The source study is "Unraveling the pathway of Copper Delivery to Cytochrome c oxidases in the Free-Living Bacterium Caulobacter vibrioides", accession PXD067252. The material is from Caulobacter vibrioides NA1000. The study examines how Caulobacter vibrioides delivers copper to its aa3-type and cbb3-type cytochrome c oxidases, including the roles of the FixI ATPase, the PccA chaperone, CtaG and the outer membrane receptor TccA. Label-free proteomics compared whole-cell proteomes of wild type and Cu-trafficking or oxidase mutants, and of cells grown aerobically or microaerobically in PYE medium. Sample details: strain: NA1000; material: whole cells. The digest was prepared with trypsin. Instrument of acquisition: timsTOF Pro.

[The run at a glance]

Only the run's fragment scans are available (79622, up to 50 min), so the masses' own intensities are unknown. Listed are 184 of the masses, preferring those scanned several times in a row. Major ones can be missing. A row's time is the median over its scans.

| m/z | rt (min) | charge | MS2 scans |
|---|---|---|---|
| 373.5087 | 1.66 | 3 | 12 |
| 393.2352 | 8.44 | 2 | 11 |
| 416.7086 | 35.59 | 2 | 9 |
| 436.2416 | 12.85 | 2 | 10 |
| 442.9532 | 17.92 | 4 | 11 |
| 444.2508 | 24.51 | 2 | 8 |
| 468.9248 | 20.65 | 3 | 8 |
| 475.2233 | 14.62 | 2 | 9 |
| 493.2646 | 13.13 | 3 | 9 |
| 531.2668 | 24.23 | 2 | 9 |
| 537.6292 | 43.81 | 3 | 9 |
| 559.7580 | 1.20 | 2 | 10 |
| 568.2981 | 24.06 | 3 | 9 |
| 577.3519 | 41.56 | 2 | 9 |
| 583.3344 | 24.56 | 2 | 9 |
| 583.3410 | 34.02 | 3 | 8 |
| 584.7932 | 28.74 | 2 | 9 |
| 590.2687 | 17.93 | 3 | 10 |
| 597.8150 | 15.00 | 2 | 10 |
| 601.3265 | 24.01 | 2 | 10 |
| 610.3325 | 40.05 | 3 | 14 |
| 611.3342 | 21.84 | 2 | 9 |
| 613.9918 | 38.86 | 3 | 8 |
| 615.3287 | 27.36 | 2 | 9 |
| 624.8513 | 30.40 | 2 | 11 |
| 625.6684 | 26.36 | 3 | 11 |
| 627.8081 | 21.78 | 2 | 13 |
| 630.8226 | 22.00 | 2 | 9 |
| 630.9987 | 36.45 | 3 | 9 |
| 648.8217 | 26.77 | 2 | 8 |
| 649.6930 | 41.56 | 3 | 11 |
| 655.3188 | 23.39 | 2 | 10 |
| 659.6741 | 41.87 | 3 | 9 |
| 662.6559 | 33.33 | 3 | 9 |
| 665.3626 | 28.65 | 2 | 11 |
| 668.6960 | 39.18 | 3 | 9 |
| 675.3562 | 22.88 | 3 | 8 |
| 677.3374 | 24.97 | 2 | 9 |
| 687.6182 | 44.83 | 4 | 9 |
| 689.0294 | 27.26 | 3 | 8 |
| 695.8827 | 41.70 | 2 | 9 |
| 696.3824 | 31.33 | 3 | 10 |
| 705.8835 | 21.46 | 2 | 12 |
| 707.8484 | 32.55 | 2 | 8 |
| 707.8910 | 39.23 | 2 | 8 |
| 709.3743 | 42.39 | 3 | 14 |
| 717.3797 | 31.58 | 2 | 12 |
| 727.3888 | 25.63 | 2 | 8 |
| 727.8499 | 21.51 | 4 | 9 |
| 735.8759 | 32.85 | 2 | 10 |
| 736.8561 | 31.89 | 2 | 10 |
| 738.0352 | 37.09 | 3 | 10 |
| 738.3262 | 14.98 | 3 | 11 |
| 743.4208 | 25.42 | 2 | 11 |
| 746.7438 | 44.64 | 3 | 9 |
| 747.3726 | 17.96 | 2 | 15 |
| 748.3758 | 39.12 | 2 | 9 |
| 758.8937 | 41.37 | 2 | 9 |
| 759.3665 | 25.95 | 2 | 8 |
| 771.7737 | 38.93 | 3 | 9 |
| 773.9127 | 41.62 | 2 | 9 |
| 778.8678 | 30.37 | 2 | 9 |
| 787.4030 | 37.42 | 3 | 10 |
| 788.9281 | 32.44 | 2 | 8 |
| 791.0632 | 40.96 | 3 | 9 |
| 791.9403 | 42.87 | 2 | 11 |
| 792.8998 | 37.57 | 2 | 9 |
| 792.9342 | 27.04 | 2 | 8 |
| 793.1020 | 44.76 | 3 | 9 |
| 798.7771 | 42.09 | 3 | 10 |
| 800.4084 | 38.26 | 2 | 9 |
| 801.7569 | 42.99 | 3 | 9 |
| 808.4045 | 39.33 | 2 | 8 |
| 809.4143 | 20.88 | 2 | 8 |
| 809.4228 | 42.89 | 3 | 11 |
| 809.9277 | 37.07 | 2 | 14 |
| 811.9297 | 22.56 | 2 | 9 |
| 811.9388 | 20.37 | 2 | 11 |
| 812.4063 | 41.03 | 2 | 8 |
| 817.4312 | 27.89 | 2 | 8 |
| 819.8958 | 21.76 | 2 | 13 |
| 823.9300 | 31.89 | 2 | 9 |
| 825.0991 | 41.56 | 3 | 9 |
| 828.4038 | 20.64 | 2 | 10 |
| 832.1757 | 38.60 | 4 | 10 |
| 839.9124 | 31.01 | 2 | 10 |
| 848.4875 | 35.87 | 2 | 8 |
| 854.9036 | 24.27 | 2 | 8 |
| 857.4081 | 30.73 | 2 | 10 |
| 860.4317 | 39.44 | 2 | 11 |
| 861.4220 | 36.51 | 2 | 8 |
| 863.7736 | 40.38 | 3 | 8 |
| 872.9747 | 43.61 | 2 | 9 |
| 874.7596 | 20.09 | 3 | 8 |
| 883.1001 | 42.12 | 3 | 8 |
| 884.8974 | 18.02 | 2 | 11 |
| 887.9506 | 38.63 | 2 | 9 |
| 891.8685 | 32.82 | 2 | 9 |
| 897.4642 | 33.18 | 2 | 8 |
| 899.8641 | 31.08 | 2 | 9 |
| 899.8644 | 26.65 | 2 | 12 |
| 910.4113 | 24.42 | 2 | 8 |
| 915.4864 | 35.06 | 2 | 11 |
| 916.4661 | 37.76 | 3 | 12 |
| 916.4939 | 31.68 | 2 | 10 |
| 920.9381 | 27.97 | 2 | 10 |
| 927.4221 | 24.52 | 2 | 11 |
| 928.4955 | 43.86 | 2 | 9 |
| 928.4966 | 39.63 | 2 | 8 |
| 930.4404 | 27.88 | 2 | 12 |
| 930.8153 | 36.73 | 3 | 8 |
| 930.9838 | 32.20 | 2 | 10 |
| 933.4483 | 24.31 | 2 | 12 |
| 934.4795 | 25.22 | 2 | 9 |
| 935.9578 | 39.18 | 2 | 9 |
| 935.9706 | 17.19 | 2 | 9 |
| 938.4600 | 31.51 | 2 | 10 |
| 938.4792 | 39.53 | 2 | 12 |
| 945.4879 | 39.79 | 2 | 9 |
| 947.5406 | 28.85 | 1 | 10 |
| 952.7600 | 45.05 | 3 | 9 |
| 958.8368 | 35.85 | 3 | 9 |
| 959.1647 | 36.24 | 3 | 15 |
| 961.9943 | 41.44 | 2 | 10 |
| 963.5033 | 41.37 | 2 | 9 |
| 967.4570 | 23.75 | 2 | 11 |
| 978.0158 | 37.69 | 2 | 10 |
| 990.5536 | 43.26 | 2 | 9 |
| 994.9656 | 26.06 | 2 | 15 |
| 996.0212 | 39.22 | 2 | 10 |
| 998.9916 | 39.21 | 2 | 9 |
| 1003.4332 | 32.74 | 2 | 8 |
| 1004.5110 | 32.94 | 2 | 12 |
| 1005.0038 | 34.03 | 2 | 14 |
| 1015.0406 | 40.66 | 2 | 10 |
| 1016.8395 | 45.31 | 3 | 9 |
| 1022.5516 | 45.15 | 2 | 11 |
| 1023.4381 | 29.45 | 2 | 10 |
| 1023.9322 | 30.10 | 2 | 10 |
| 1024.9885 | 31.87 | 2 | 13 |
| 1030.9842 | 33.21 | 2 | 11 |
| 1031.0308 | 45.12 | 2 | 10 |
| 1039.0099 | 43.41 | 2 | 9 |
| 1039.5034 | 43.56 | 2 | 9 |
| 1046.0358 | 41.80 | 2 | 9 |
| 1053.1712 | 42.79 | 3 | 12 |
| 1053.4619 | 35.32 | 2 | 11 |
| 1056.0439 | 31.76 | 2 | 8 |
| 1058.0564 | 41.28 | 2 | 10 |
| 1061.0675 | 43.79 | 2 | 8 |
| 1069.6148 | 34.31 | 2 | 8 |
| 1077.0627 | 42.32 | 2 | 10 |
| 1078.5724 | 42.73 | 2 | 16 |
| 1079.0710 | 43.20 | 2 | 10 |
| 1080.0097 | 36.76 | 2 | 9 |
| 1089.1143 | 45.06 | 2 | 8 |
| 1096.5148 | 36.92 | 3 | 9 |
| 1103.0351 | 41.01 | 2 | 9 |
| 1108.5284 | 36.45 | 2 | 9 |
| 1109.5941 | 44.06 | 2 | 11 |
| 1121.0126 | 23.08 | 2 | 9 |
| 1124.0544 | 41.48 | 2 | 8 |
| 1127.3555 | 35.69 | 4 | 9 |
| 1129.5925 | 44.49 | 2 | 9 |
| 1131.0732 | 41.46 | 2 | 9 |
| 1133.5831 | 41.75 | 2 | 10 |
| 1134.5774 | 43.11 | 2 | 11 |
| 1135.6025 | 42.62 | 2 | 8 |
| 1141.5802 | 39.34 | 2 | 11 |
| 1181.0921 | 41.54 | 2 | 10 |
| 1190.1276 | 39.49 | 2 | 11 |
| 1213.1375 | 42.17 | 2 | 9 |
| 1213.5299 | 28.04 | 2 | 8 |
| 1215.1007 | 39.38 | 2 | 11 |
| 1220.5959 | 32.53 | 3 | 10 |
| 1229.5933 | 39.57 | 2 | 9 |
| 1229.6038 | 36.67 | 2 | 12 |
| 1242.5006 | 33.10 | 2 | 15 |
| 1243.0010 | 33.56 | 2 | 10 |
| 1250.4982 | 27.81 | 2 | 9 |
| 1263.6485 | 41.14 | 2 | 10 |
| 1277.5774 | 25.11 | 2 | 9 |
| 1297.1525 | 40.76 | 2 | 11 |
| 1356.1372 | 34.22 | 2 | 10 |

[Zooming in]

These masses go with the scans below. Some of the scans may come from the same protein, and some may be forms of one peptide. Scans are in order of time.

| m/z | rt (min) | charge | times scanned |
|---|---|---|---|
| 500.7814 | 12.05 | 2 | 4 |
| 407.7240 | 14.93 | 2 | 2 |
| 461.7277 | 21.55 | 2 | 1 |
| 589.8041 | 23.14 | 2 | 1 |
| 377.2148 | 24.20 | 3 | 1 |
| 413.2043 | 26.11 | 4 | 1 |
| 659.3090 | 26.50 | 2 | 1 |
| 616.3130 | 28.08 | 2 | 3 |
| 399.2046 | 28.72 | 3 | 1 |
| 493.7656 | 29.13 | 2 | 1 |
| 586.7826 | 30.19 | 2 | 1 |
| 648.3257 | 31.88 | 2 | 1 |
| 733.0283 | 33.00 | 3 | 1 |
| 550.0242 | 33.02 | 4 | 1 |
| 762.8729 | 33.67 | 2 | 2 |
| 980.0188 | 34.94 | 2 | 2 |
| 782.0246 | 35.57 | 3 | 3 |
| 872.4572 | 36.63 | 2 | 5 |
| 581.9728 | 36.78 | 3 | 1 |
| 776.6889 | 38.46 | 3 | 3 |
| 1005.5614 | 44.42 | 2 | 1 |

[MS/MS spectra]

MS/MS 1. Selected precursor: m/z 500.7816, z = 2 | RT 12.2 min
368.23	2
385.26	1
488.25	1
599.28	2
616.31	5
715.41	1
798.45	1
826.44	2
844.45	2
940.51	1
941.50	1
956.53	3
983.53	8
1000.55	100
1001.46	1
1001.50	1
Top candidate: RETTQPIR
How sure: 0.90
From: UDP-N-acetylenolpyruvoylglucosamine reductase (murB, B8H085)
Labelled peaks: 385.26 y3 +PIR | 715.41 y6 +TTQ | 844.45 y7 +E | 488.25 b4 | 616.31 b5 +Q | 826.44 b7 +PI | 368.23 y3-NH3 | 599.28 b5-NH3 | 798.45 a7 | 1000.55 p

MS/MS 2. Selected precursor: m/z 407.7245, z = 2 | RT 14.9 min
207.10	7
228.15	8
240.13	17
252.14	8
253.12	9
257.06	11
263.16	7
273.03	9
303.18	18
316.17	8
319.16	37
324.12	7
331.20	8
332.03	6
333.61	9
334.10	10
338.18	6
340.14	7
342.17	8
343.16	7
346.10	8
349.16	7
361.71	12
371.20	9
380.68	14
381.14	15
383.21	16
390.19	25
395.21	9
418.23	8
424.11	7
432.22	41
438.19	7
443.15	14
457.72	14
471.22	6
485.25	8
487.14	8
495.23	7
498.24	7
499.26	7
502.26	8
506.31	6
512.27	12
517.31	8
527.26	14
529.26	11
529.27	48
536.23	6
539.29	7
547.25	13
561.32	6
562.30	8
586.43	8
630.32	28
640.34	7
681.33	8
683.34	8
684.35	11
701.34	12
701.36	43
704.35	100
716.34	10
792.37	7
Top candidate: LATPEQR
How sure: 0.99
From: Gamma-glutamyl phosphate reductase (proA, Q9A2X6)
Labelled peaks: 303.18 y2 +QR | 432.22 y3 +E | 529.27 y4 +P | 630.32 y5 +T | 701.36 y6 +A | 512.27 b5 | 683.34 y6-H2O

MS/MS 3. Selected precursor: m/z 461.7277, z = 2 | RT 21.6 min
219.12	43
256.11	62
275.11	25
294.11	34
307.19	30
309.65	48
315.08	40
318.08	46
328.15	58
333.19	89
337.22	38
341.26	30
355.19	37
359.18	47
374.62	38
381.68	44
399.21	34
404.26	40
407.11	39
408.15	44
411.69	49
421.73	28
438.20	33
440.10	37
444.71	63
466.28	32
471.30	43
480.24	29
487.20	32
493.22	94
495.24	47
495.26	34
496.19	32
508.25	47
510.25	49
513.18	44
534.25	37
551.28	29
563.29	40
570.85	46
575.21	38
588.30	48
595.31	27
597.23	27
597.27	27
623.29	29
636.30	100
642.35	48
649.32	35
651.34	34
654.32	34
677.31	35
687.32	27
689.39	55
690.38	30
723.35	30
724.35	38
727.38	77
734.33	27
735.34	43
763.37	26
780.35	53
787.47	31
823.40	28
Top candidate: AASTVC[Carbamidomethyl]WK
How sure: 0.85
Also possible: none of these (confidence 0.15)
From: UrcA family protein (CCNA_00705, A0A0H3C5D5)
Labelled peaks: 333.19 y2 +WK | 493.22 y3 +C[Carbamidomethyl] | 381.68 y6-H2O²⁺

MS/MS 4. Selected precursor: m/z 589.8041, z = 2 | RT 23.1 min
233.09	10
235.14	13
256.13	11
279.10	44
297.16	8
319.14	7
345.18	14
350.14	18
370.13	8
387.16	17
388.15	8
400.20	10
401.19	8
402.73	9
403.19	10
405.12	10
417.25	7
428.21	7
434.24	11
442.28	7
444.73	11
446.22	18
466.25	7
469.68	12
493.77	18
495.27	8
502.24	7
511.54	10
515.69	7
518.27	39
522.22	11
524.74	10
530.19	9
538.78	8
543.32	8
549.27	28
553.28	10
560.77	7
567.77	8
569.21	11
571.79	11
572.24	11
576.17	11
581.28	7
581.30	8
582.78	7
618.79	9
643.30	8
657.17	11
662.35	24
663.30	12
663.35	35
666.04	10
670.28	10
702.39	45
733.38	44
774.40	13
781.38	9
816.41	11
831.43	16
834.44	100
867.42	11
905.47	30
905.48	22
Top candidate: SSVATAIDTGTR
How sure: 0.99
From: Uncharacterized protein (CCNA_01861, A0A0H3C9A4)
Labelled peaks: 434.24 y4 | 549.27 y5 +D | 662.35 y6 +I | 733.38 y7 +A | 834.44 y8 +T | 905.47 y9 +A | 345.18 b4 | 446.22 b5 +T | 816.41 y8-H2O | 493.77 y10-H2O²⁺ | 256.13 b3-H2O | 428.21 b5-H2O | 581.30 p-NH3²⁺
Likely also present: YDAEALSAANR (2+, m/z 590.78): 279.10 b2 | 350.14 b3 | 518.27 y5 | 663.30 b6 | 702.39 y7 | 831.43 y8

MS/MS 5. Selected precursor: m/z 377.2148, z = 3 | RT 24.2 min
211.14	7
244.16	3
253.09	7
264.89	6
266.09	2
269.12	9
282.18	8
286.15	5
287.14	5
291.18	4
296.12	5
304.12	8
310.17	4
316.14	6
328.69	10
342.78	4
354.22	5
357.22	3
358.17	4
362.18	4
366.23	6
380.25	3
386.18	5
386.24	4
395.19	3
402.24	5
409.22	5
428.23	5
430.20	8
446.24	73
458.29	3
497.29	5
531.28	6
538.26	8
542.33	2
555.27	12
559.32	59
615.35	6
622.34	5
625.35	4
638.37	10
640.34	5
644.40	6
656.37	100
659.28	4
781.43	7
Top candidate: no reliable match

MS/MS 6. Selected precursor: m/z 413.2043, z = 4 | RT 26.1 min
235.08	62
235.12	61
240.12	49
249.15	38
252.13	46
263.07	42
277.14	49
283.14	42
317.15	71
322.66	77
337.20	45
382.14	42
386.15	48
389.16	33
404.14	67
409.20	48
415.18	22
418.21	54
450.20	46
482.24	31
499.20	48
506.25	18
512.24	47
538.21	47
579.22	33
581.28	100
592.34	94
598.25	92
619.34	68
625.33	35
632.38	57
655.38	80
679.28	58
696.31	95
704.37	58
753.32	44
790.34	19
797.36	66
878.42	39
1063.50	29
Top candidate: RHDPLPHTDYWGR
How sure: 0.99
From: Cell wall hydrolase family protein (CCNA_02965, A0A0H3CB37)
Labelled peaks: 418.21 y3 +WGR | 581.28 y4 +Y | 696.31 y5 +D | 797.36 y6 +T | 409.20 b3 +RHD | 506.25 b4 +P | 619.34 b5 +L | 679.28 y5-NH3 | 277.14 b2-NH3

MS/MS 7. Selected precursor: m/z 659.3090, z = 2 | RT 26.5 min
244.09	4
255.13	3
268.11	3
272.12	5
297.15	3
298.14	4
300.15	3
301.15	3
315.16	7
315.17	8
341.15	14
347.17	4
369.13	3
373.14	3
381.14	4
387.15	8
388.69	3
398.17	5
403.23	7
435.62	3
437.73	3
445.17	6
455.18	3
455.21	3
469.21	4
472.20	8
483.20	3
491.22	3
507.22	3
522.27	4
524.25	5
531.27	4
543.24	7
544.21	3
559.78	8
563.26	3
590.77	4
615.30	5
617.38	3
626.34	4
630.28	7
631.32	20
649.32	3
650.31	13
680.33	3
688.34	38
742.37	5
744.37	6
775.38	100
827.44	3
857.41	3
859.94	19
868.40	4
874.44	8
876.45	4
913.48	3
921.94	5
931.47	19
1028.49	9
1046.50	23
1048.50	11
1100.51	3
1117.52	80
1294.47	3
Top candidate: AEAN[Deamidated]GVSGPMLDR
How sure: 0.99
From: Gamma-glutamyl phosphate reductase (proA, Q9A2X6)
Labelled peaks: 403.23 y3 +LDR | 631.32 y5 +PM | 688.34 y6 +G | 775.38 y7 +S | 874.44 y8 +V | 931.47 y9 +G | 1046.50 y10 +N[Deamidated] | 1117.52 y11 +A | 272.12 b3 +AEA | 387.15 b4 +N[Deamidated] | 543.24 b6 +GV | 857.41 y8-NH3 | 1100.51 y11-NH3 | 650.31 p-H2O²⁺ | 244.09 internal-AN[Deamidated]G | 373.14 internal-EAN[Deamidated]G

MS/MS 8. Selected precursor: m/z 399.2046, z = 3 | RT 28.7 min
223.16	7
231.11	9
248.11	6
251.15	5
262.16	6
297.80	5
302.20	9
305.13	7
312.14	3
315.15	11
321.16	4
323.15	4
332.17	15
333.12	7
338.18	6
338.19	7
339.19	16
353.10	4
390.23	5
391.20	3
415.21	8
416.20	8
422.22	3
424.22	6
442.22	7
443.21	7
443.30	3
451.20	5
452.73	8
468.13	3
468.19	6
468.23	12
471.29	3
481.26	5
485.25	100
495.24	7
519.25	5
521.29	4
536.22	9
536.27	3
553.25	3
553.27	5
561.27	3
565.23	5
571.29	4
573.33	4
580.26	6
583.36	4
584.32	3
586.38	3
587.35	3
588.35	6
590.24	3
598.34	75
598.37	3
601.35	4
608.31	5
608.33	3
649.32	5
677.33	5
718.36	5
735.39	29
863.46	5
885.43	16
Top candidate: QFGQHIFYR
How sure: 0.99
From: Cell wall hydrolase family protein (CCNA_02965, A0A0H3CB37)
Labelled peaks: 338.19 y2 +YR | 485.25 y3 +F | 598.34 y4 +I | 735.39 y5 +H | 863.46 y6 +Q | 321.16 y2-NH3 | 468.23 y3-NH3 | 718.36 y5-NH3 | 315.15 b3-H2O | 443.21 b4-H2O | 580.26 b5-H2O | 223.16 internal-HI-CO | 251.15 internal-HI

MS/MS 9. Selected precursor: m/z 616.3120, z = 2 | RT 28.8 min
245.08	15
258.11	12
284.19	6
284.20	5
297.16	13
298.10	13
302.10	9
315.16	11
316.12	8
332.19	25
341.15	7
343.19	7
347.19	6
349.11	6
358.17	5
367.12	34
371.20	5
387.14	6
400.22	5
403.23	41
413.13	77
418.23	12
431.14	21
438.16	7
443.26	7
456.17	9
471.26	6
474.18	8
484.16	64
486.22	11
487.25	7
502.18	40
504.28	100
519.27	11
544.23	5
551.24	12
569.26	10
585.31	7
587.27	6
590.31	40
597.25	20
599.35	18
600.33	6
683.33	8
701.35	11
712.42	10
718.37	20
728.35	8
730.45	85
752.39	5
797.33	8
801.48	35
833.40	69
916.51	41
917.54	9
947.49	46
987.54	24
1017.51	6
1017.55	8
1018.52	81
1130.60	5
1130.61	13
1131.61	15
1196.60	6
Top candidate: EDADAILTANAK
How sure: 0.99
From: Gamma-glutamyl phosphate reductase (proA, Q9A2X6)
Labelled peaks: 332.19 y3 +NAK | 403.23 y4 +A | 504.28 y5 +T | 730.45 y7 +IL | 801.48 y8 +A | 916.51 y9 +D | 987.54 y10 +A | 245.08 b2 +ED | 316.12 b3 +A | 431.14 b4 +D | 502.18 b5 +A | 728.35 b7 +IL | 315.16 y3-NH3 | 487.25 y5-NH3 | 599.35 y6-H2O | 600.33 y6-NH3 | 712.42 y7-H2O | 298.10 b3-H2O | 413.13 b4-H2O | 484.16 b5-H2O | 597.25 b6-H2O | 474.18 a5 | 258.11 internal-ADA | 302.10 internal-DAD | 358.17 internal-TANA | 400.22 internal-LTAN
Likely also present: VLALDQATAAEK (2+, m/z 615.34): 347.19 y3 | 418.23 y4 | 519.27 y5 | 590.31 y6 | 718.37 y7 | 833.40 y8 | 1130.61 y11

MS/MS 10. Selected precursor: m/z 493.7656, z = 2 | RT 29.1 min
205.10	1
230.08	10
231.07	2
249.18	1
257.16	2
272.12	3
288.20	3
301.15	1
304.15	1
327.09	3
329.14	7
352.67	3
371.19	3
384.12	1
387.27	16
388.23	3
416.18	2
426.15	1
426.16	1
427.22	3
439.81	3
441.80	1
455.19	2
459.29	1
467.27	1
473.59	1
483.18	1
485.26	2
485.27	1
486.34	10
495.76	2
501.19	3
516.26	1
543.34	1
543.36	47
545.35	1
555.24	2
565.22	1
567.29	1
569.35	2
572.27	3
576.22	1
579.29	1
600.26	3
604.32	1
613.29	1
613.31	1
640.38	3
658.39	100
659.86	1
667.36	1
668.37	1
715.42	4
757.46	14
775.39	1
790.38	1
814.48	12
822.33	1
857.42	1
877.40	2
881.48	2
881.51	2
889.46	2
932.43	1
Top candidate: DGGVDGVVIR
How sure: 0.99
From: UDP-N-acetylenolpyruvoylglucosamine reductase (murB, B8H085)
Labelled peaks: 288.20 y2 +IR | 387.27 y3 +V | 486.34 y4 +V | 543.36 y5 +G | 658.39 y6 +D | 757.46 y7 +V | 814.48 y8 +G | 230.08 b3 +DGG | 329.14 b4 +V | 501.19 b6 +DG | 600.26 b7 +V | 640.38 y6-H2O | 426.16 b5-H2O | 483.18 b6-H2O | 485.26 p-NH3²⁺ | 272.12 internal-GVD

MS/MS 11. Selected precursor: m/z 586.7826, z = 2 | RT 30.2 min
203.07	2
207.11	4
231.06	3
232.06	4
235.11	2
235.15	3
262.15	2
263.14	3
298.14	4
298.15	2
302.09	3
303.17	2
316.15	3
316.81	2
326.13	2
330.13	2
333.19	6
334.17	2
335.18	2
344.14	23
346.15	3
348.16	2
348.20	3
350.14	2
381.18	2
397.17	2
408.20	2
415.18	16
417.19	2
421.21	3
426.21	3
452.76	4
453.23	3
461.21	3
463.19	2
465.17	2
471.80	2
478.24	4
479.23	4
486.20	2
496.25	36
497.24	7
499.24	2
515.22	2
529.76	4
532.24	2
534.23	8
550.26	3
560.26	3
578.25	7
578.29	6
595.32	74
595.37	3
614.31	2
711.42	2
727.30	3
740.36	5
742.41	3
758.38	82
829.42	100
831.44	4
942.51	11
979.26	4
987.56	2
Top candidate: DDIAYVYASR
How sure: 0.99
From: TonB-dependent receptor (CCNA_01203, A0A0H3C6R8)
Labelled peaks: 262.15 y2 +SR | 333.19 y3 +A | 496.25 y4 +Y | 595.32 y5 +V | 758.38 y6 +Y | 829.42 y7 +A | 942.51 y8 +I | 231.06 b2 +DD | 344.14 b3 +I | 415.18 b4 +A | 578.25 b5 +Y | 478.24 y4-H2O | 479.23 y4-NH3 | 578.29 y5-NH3 | 326.13 b3-H2O | 397.17 b4-H2O | 203.07 a2 | 316.15 a3 | 207.11 internal-AY-CO | 235.11 internal-AY | 263.14 internal-YV | 421.21 internal-VYAS | 426.21 internal-YVY | 497.24 internal-AYVY

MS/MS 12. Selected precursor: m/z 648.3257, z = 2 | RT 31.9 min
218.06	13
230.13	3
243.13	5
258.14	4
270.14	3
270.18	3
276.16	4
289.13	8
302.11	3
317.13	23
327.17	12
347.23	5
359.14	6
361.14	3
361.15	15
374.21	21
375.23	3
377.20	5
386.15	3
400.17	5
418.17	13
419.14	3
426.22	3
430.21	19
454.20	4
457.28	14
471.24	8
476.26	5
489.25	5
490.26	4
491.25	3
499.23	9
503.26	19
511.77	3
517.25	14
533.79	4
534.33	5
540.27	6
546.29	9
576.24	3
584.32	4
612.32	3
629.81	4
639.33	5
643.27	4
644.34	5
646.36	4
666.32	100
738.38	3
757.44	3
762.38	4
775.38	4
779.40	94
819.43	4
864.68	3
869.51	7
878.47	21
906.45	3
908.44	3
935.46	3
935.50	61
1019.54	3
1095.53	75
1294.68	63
Top candidate: SIC[Carbamidomethyl]GVIYEGAAR
How sure: 0.99
From: Cell wall hydrolase family protein (CCNA_02965, A0A0H3CB37)
Labelled peaks: 374.21 y4 | 503.26 y5 +E | 666.32 y6 +Y | 779.40 y7 +I | 878.47 y8 +V | 935.50 y9 +G | 1095.53 y10 +C[Carbamidomethyl] | 361.15 b3 +SIC[Carbamidomethyl] | 418.17 b4 +G | 517.25 b5 +V | 762.38 y7-NH3 | 400.17 b4-H2O | 499.23 b5-H2O | 612.32 b6-H2O | 775.38 b7-H2O | 489.25 a5 | 218.06 internal-C[Carbamidomethyl]G | 270.18 internal-GVI | 317.13 internal-C[Carbamidomethyl]GV | 430.21 internal-IC[Carbamidomethyl]GV

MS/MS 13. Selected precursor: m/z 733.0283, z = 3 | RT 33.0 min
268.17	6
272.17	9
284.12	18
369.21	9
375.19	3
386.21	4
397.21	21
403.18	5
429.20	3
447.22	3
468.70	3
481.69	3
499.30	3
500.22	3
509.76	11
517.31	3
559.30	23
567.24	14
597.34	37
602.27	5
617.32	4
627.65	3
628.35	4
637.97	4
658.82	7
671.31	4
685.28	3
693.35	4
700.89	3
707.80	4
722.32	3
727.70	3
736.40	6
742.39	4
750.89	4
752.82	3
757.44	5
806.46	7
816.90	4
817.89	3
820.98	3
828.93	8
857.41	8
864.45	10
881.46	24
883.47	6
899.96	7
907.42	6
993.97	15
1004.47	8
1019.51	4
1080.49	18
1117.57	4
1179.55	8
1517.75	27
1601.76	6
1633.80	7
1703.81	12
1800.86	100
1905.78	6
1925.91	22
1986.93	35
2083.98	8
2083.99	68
Top candidate: LPGEPADGVEDVHFHPVEPR
How sure: 0.99
From: TonB-dependent receptor (CCNA_01203, A0A0H3C6R8)
Labelled peaks: 272.17 y2 +PR | 597.34 y5 +PVE | 881.46 y7 +FH | 509.76 y8²⁺ +H | 559.30 y9²⁺ +V | 1517.75 y13 | 816.90 y14²⁺ +D | 1703.81 y15 +A | 1800.86 y16 +P | 1986.93 y18 +GE | 993.97 y18²⁺ | 2083.99 y19 +P | 268.17 b3 +LPG | 397.21 b4 +E | 1080.49 b11 | 1179.55 b12 +V | 1925.91 b18 | 864.45 y7-NH3 | 369.21 a4 | 284.12 internal-PGE | 567.24 internal-PGEPAD

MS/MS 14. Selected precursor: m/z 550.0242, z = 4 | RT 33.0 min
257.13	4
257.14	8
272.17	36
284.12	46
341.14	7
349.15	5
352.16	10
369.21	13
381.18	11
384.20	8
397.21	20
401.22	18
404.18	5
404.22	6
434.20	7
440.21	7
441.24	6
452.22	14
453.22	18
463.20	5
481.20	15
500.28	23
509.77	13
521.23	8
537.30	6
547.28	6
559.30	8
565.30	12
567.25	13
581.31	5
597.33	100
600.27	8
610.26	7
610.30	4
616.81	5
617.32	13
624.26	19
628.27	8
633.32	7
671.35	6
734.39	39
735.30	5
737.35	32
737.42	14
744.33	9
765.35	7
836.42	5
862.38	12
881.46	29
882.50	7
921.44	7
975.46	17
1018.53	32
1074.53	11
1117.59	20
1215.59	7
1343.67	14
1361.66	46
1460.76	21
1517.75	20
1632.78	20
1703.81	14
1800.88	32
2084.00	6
The same neutral mass as scan 13, in a different charge state and at about the same time. The peaks in common include scan 13's y5, y7, y8²⁺, y9²⁺, y13, y15, y16 and y19.
Top candidate: LPGEPADGVEDVHFHPVEPR
How sure: 0.99
From: TonB-dependent receptor (CCNA_01203, A0A0H3C6R8)
Labelled peaks: 272.17 y2 +PR | 401.22 y3 +E | 500.28 y4 +V | 597.33 y5 +P | 734.39 y6 +H | 881.46 y7 +F | 441.24 y7²⁺ | 1018.53 y8 +H | 509.77 y8²⁺ | 1117.59 y9 +V | 559.30 y9²⁺ | 616.81 y10²⁺ +D | 1361.66 y11 +E | 1460.76 y12 +V | 1517.75 y13 +G | 1632.78 y14 +D | 1703.81 y15 +A | 1800.88 y16 +P | 2084.00 y19 +PGE | 397.21 b4 | 565.30 b6 +PA | 737.35 b8 +DG | 836.42 b9 +V | 1215.59 y10-NH3 | 1343.67 y11-H2O | 369.21 a4 | 284.12 internal-PGE | 381.18 internal-PGEP | 384.20 internal-VHF | 440.21 internal-PADGV | 452.22 internal-PGEPA | 481.20 internal-EDVH

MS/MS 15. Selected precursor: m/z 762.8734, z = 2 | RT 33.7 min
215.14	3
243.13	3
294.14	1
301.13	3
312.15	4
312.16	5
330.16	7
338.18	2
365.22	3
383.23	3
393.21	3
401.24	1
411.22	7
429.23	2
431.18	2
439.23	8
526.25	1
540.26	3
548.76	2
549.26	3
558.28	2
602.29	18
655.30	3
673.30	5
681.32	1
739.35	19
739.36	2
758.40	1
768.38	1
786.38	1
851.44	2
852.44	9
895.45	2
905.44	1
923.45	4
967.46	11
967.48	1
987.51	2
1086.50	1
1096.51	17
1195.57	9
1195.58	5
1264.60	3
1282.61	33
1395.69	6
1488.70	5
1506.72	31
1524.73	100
Top candidate: ELSVEDLHYTYR
How sure: 0.99
From: UDP-N-acetylenolpyruvoylglucosamine reductase (murB, B8H085)
Labelled peaks: 338.18 y2 +YR | 439.23 y3 +T | 602.29 y4 +Y | 739.35 y5 +H | 852.44 y6 +L | 967.46 y7 +D | 1096.51 y8 +E | 548.76 y8²⁺ | 1195.57 y9 +V | 1282.61 y10 +S | 1395.69 y11 +L | 243.13 b2 +EL | 330.16 b3 +S | 429.23 b4 +V | 558.28 b5 +E | 673.30 b6 +D | 786.38 b7 +L | 923.45 b8 +H | 1086.50 b9 +Y | 1264.60 y10-H2O | 312.16 b3-H2O | 411.22 b4-H2O | 540.26 b5-H2O | 655.30 b6-H2O | 768.38 b7-H2O | 905.44 b8-H2O | 215.14 a2 | 401.24 a4 | 895.45 a8 | 1524.73 p | 301.13 internal-HY | 431.18 internal-SVED | 549.26 y8²⁺ isotope

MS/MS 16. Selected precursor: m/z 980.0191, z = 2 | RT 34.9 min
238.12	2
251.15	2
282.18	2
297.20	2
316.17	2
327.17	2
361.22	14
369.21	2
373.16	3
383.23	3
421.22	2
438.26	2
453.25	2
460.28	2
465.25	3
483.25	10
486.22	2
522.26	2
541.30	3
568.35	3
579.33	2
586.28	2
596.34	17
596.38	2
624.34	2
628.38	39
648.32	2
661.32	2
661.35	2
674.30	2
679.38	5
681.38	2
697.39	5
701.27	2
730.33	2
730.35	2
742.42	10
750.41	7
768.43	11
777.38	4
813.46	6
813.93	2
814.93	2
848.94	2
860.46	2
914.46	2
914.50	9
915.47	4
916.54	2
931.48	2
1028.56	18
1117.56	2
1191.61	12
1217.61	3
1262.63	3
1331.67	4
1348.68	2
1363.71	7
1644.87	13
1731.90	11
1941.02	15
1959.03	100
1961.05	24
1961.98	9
Top candidate: LNSPALTAYNTANPAVVSR
How sure: 0.99
From: UrcA family protein (CCNA_00705, A0A0H3C5D5)
Labelled peaks: 361.22 y3 +VSR | 460.28 y4 +V | 628.38 y6 +PA | 742.42 y7 +N | 813.46 y8 +A | 914.50 y9 +T | 1028.56 y10 +N | 1191.61 y11 +Y | 1262.63 y12 +A | 1363.71 y13 +T | 1644.87 y16 +PAL | 1731.90 y17 +S | 483.25 b5 | 596.34 b6 +L | 697.39 b7 +T | 768.43 b8 +A | 931.48 b9 +Y | 1217.61 b12 +NTA | 1331.67 b13 +N | 813.93 y16-H2O²⁺ | 465.25 b5-H2O | 679.38 b7-H2O | 750.41 b8-H2O | 914.46 b9-NH3 | 568.35 a6 | 1959.03 p | 282.18 internal-PAL | 369.21 internal-SPAL | 383.23 internal-PALT

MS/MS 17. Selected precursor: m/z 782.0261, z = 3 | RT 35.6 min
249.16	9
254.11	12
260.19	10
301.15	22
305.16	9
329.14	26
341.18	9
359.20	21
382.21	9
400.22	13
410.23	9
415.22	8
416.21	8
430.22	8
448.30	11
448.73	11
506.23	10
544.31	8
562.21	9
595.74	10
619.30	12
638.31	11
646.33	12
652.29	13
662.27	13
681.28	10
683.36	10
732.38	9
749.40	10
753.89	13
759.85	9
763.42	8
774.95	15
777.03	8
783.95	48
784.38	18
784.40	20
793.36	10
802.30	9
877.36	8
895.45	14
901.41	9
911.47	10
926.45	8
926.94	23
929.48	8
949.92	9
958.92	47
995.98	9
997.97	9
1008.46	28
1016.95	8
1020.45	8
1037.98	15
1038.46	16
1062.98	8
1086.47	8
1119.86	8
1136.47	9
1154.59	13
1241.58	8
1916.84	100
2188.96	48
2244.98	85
Top candidate: VGDGVDYTMDHSTAIYLM[Oxidation]DPK
How sure: 0.99
From: SCO1/SenC family protein (CCNA_00249, A0A0H3C446)
Labelled peaks: 359.20 y3 +DPK | 506.23 y4 +M[Oxidation] | 619.30 y5 +L | 895.45 y7 +IY | 1154.59 y10 +STA | 646.33 y11²⁺ +H | 901.41 y15²⁺ | 1916.84 y16 +D | 958.92 y16²⁺ | 1008.46 y17²⁺ +V | 2244.98 y20 +GDG | 329.14 b4 | 595.74 b11²⁺ | 341.18 y3-H2O | 949.92 y16-H2O²⁺

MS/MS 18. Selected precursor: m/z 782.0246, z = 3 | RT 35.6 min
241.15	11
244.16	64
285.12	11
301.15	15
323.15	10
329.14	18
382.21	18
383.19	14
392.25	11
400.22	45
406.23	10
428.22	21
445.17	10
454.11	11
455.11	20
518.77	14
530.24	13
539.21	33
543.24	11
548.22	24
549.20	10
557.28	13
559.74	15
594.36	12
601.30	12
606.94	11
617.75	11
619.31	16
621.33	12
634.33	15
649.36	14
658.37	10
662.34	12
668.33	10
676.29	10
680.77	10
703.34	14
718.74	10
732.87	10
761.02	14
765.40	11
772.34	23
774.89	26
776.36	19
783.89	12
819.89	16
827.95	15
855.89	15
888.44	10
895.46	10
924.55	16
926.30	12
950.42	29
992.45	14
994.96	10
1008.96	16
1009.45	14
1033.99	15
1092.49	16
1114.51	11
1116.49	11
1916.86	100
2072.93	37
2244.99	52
The same precursor as scan 17 and at about the same time. The peaks in common include scan 17's b4, y5, y7, y16 and y20.
Top candidate: VGDGVDYTMDHSTAIYLM[Oxidation]DPK
How sure: 0.90
From: SCO1/SenC family protein (CCNA_00249, A0A0H3C446)
Labelled peaks: 244.16 y2 +PK | 619.31 y5 +LM[Oxidation]D | 895.46 y7 +IY | 819.89 y14²⁺ | 1916.86 y16 +DY | 2072.93 y18 +GV | 2244.99 y20 +GD | 329.14 b4 | 428.22 b5 +V | 543.24 b6 +D | 601.30 y5-H2O | 301.15 y5-H2O²⁺ | 950.42 y16-NH3²⁺ | 680.77 b13-H2O²⁺ | 400.22 a5

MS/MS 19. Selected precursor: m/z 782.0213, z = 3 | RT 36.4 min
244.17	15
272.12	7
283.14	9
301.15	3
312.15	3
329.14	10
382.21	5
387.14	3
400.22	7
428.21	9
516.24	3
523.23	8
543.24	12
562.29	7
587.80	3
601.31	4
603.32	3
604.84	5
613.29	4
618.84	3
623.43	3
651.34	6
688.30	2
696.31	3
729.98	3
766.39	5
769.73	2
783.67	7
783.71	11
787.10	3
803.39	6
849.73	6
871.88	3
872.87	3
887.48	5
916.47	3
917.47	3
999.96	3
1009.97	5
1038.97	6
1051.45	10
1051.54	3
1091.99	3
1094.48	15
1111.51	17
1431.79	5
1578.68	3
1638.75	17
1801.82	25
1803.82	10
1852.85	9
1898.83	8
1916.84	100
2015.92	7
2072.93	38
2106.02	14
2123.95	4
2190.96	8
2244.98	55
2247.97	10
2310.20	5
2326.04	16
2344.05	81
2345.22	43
Same precursor as scan 18. A modification may sit on another residue here, which would move the fragments between the two sites. Recurring here: that scan's b4, b5, b6, y2, y16, y18 and y20.
Top candidate: VGDGVDYTM[Oxidation]DHSTAIYLMDPK
How sure: 0.99
From: SCO1/SenC family protein (CCNA_00249, A0A0H3C446)
Labelled peaks: 244.17 y2 +PK | 603.32 y5 +LMD | 766.39 y6 +Y | 1051.54 y9 +TAI | 1638.75 y14 | 1801.82 y15 +Y | 1916.84 y16 +D | 2015.92 y17 +V | 2072.93 y18 +G | 1094.48 y19²⁺ +D | 2244.98 y20 +G | 272.12 b3 +VGD | 329.14 b4 +G | 428.21 b5 +V | 543.24 b6 +D | 1578.68 b15 | 1898.83 y16-H2O | 999.96 y17-NH3²⁺ | 2123.95 y19-CH4SO | 688.30 b7-H2O | 400.22 a5 | 2344.05 p | 523.23 internal-YLMD

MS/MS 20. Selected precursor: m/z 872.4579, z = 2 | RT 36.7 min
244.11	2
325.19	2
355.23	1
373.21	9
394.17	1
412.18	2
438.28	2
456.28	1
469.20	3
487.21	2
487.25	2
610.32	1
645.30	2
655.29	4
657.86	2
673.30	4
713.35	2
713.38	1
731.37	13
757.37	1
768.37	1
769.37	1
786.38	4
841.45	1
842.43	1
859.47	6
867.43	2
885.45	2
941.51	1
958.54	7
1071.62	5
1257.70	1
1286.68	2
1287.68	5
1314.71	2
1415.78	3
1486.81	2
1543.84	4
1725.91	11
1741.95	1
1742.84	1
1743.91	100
Top candidate: EAGATGWIVKPFNPEK
How sure: 0.99
From: Chemotaxis receiver domain protein cheYI (cheYI, A0A0H3C4N9)
Labelled peaks: 373.21 y3 +PEK | 487.25 y4 +N | 731.37 y6 +PF | 859.47 y7 +K | 958.54 y8 +V | 1071.62 y9 +I | 1257.70 y10 +W | 1314.71 y11 +G | 657.86 y11²⁺ | 1415.78 y12 +T | 1486.81 y13 +A | 1543.84 y14 +G | 487.21 b6 | 673.30 b7 +W | 786.38 b8 +I | 885.45 b9 +V | 713.35 y6-H2O | 841.45 y7-H2O | 842.43 y7-NH3 | 941.51 y8-NH3 | 412.18 b5-H2O | 469.20 b6-H2O | 655.29 b7-H2O | 768.37 b8-H2O | 867.43 b9-H2O | 645.30 a7 | 1743.91 p

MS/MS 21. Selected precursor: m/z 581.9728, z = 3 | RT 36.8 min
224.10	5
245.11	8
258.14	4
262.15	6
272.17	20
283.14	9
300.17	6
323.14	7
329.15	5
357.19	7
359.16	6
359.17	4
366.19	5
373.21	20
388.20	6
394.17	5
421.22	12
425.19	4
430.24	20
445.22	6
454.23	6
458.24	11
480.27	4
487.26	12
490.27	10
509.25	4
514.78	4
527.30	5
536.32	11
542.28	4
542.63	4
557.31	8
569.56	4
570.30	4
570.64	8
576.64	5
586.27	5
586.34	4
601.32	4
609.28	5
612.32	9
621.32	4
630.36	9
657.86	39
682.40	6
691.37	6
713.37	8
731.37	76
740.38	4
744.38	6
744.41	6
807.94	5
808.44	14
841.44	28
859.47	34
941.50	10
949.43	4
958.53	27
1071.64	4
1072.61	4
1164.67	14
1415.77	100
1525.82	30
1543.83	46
Same neutral mass as scan 20, in a different charge state and at about the same time. Recurring here: scan 20's y4, y6, y7, y8, y9, y11²⁺, y12 and y14.
Top candidate: EAGATGWIVKPFNPEK
How sure: 0.99
From: Chemotaxis receiver domain protein cheYI (cheYI, A0A0H3C4N9)
Labelled peaks: 373.21 y3 +PEK | 487.26 y4 +N | 731.37 y6 +PF | 366.19 y6²⁺ | 859.47 y7 +K | 430.24 y7²⁺ | 958.53 y8 +V | 1071.64 y9 +I | 536.32 y9²⁺ | 657.86 y11²⁺ +GW | 1415.77 y12 +T | 1543.83 y14 +GA | 807.94 y15²⁺ +A | 329.15 b4 | 258.14 y2-H2O | 713.37 y6-H2O | 357.19 y6-H2O²⁺ | 941.50 y8-NH3 | 527.30 y9-H2O²⁺ | 1525.82 y14-H2O | 300.17 internal-WI | 359.17 internal-PFN | 458.24 internal-TGWI

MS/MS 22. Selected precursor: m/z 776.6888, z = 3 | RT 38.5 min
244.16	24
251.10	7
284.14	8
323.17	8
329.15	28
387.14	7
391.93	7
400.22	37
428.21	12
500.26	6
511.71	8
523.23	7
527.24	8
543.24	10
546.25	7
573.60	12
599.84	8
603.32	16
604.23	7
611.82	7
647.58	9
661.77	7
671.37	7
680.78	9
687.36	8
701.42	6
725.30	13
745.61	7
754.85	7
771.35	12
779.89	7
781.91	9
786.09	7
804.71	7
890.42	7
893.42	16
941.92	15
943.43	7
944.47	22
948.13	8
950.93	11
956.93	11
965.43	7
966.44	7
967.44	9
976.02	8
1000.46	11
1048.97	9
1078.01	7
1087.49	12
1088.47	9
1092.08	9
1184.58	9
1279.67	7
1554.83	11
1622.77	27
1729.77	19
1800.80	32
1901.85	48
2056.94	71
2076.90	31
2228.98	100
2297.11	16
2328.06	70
Compared with scan 19, the neutral mass is about 16.00 Da lighter. Recurring here: scan 19's b4, b5, b6, y2 and y5. Moved by the same mass: that scan's y14 to 1622.77, y18 to 2056.94, y20 to 2228.98.
Top candidate: VGDGVDYTMDHSTAIYLMDPK
How sure: 0.90
From: SCO1/SenC family protein (CCNA_00249, A0A0H3C446)
Labelled peaks: 244.16 y2 +PK | 603.32 y5 +LMD | 1622.77 y14 | 893.42 y15²⁺ +Y | 950.93 y16²⁺ +D | 1000.46 y17²⁺ +V | 2056.94 y18 +G | 2228.98 y20 +GD | 329.15 b4 | 428.21 b5 +V | 543.24 b6 +D | 725.30 b14²⁺ | 941.92 y16-H2O²⁺ | 680.78 b13-H2O²⁺ | 400.22 a5 | 2328.06 p

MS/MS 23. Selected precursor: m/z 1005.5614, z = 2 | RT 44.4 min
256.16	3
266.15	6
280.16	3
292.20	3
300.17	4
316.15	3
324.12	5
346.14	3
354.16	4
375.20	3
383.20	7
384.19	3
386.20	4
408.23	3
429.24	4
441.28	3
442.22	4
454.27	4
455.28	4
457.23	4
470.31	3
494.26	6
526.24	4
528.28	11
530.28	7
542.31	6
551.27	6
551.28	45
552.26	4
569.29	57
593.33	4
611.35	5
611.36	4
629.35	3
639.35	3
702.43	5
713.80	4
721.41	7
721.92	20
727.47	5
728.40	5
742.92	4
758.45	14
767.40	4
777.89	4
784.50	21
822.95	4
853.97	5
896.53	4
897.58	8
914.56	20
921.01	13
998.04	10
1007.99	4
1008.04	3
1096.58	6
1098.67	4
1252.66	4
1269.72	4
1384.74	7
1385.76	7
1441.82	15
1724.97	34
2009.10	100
Top candidate: GLDPSVPVM[Oxidation]AIGVGSNLLVR
How sure: 0.90
From: UDP-N-acetylenolpyruvoylglucosamine reductase (murB, B8H085)
Labelled peaks: 758.45 y7 | 1098.67 y11 | 1441.82 y14 +PVM[Oxidation] | 721.41 y14²⁺ | 1724.97 y17 +PSV | 383.20 b4 | 569.29 b6 +SV | 1096.58 b11 | 1252.66 b13 +GV | 896.53 y9-H2O | 551.28 b6-H2O

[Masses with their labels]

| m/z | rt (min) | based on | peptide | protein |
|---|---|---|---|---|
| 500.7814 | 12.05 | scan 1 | RETTQPIR | murB |
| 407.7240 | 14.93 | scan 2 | LATPEQR | proA |
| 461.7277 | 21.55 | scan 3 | AASTVC[Carbamidomethyl]WK | UrcA family protein (A0A0H3C5D5) |
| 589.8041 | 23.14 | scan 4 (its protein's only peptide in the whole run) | SSVATAIDTGTR | Uncharacterized protein (A0A0H3C9A4) (rests on one peptide) |
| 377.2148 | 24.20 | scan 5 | not assigned | - |
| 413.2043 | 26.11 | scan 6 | RHDPLPHTDYWGR | Cell wall hydrolase family protein (A0A0H3CB37) |
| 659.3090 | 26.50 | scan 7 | AEAN[Deamidated]GVSGPMLDR | proA |
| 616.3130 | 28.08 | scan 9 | EDADAILTANAK | proA |
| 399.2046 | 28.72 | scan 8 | QFGQHIFYR | Cell wall hydrolase family protein (A0A0H3CB37) |
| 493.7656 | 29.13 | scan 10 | DGGVDGVVIR | murB |
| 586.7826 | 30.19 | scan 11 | DDIAYVYASR | TonB-dependent receptor (A0A0H3C6R8) |
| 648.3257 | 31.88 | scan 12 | SIC[Carbamidomethyl]GVIYEGAAR | Cell wall hydrolase family protein (A0A0H3CB37) |
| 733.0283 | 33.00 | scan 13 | LPGEPADGVEDVHFHPVEPR | TonB-dependent receptor (A0A0H3C6R8) |
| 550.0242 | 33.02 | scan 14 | LPGEPADGVEDVHFHPVEPR | TonB-dependent receptor (A0A0H3C6R8) |
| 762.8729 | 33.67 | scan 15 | ELSVEDLHYTYR | murB |
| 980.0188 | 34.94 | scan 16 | LNSPALTAYNTANPAVVSR | UrcA family protein (A0A0H3C5D5) |
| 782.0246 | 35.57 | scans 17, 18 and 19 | VGDGVDYTM[Oxidation]DHSTAIYLMDPK | SCO1/SenC family protein (A0A0H3C446) |
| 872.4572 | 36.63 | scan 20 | EAGATGWIVKPFNPEK | cheYI |
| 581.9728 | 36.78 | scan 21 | EAGATGWIVKPFNPEK | cheYI |
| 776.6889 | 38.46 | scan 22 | VGDGVDYTMDHSTAIYLMDPK | SCO1/SenC family protein (A0A0H3C446) |
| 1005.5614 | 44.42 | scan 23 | GLDPSVPVM[Oxidation]AIGVGSNLLVR | murB |

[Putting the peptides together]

- Scans 1, 10, 15 and 23: 4 peptides of UDP-N-acetylenolpyruvoylglucosamine reductase (murB, B8H085). These scans cover residues 50-79, 161-172 and 210-217 of its 301 residues.
- Scans 2, 7 and 9: 3 peptides of Gamma-glutamyl phosphate reductase (proA, Q9A2X6). These scans cover residues 17-23, 36-47 and 52-64 of its 413 residues.
- Scans 3 and 16: 2 peptides of UrcA family protein (CCNA_00705, A0A0H3C5D5). These scans cover residues 44-51 and 78-96 of its 96 residues.
- Scans 6, 8 and 12: 3 peptides of Cell wall hydrolase family protein (CCNA_02965, A0A0H3CB37). These scans cover residues 71-83, 179-190 and 256-264 of its 413 residues.
- Scans 11, 13 and 14: 2 peptides of TonB-dependent receptor (CCNA_01203, A0A0H3C6R8). These scans cover residues 621-650 of its 660 residues.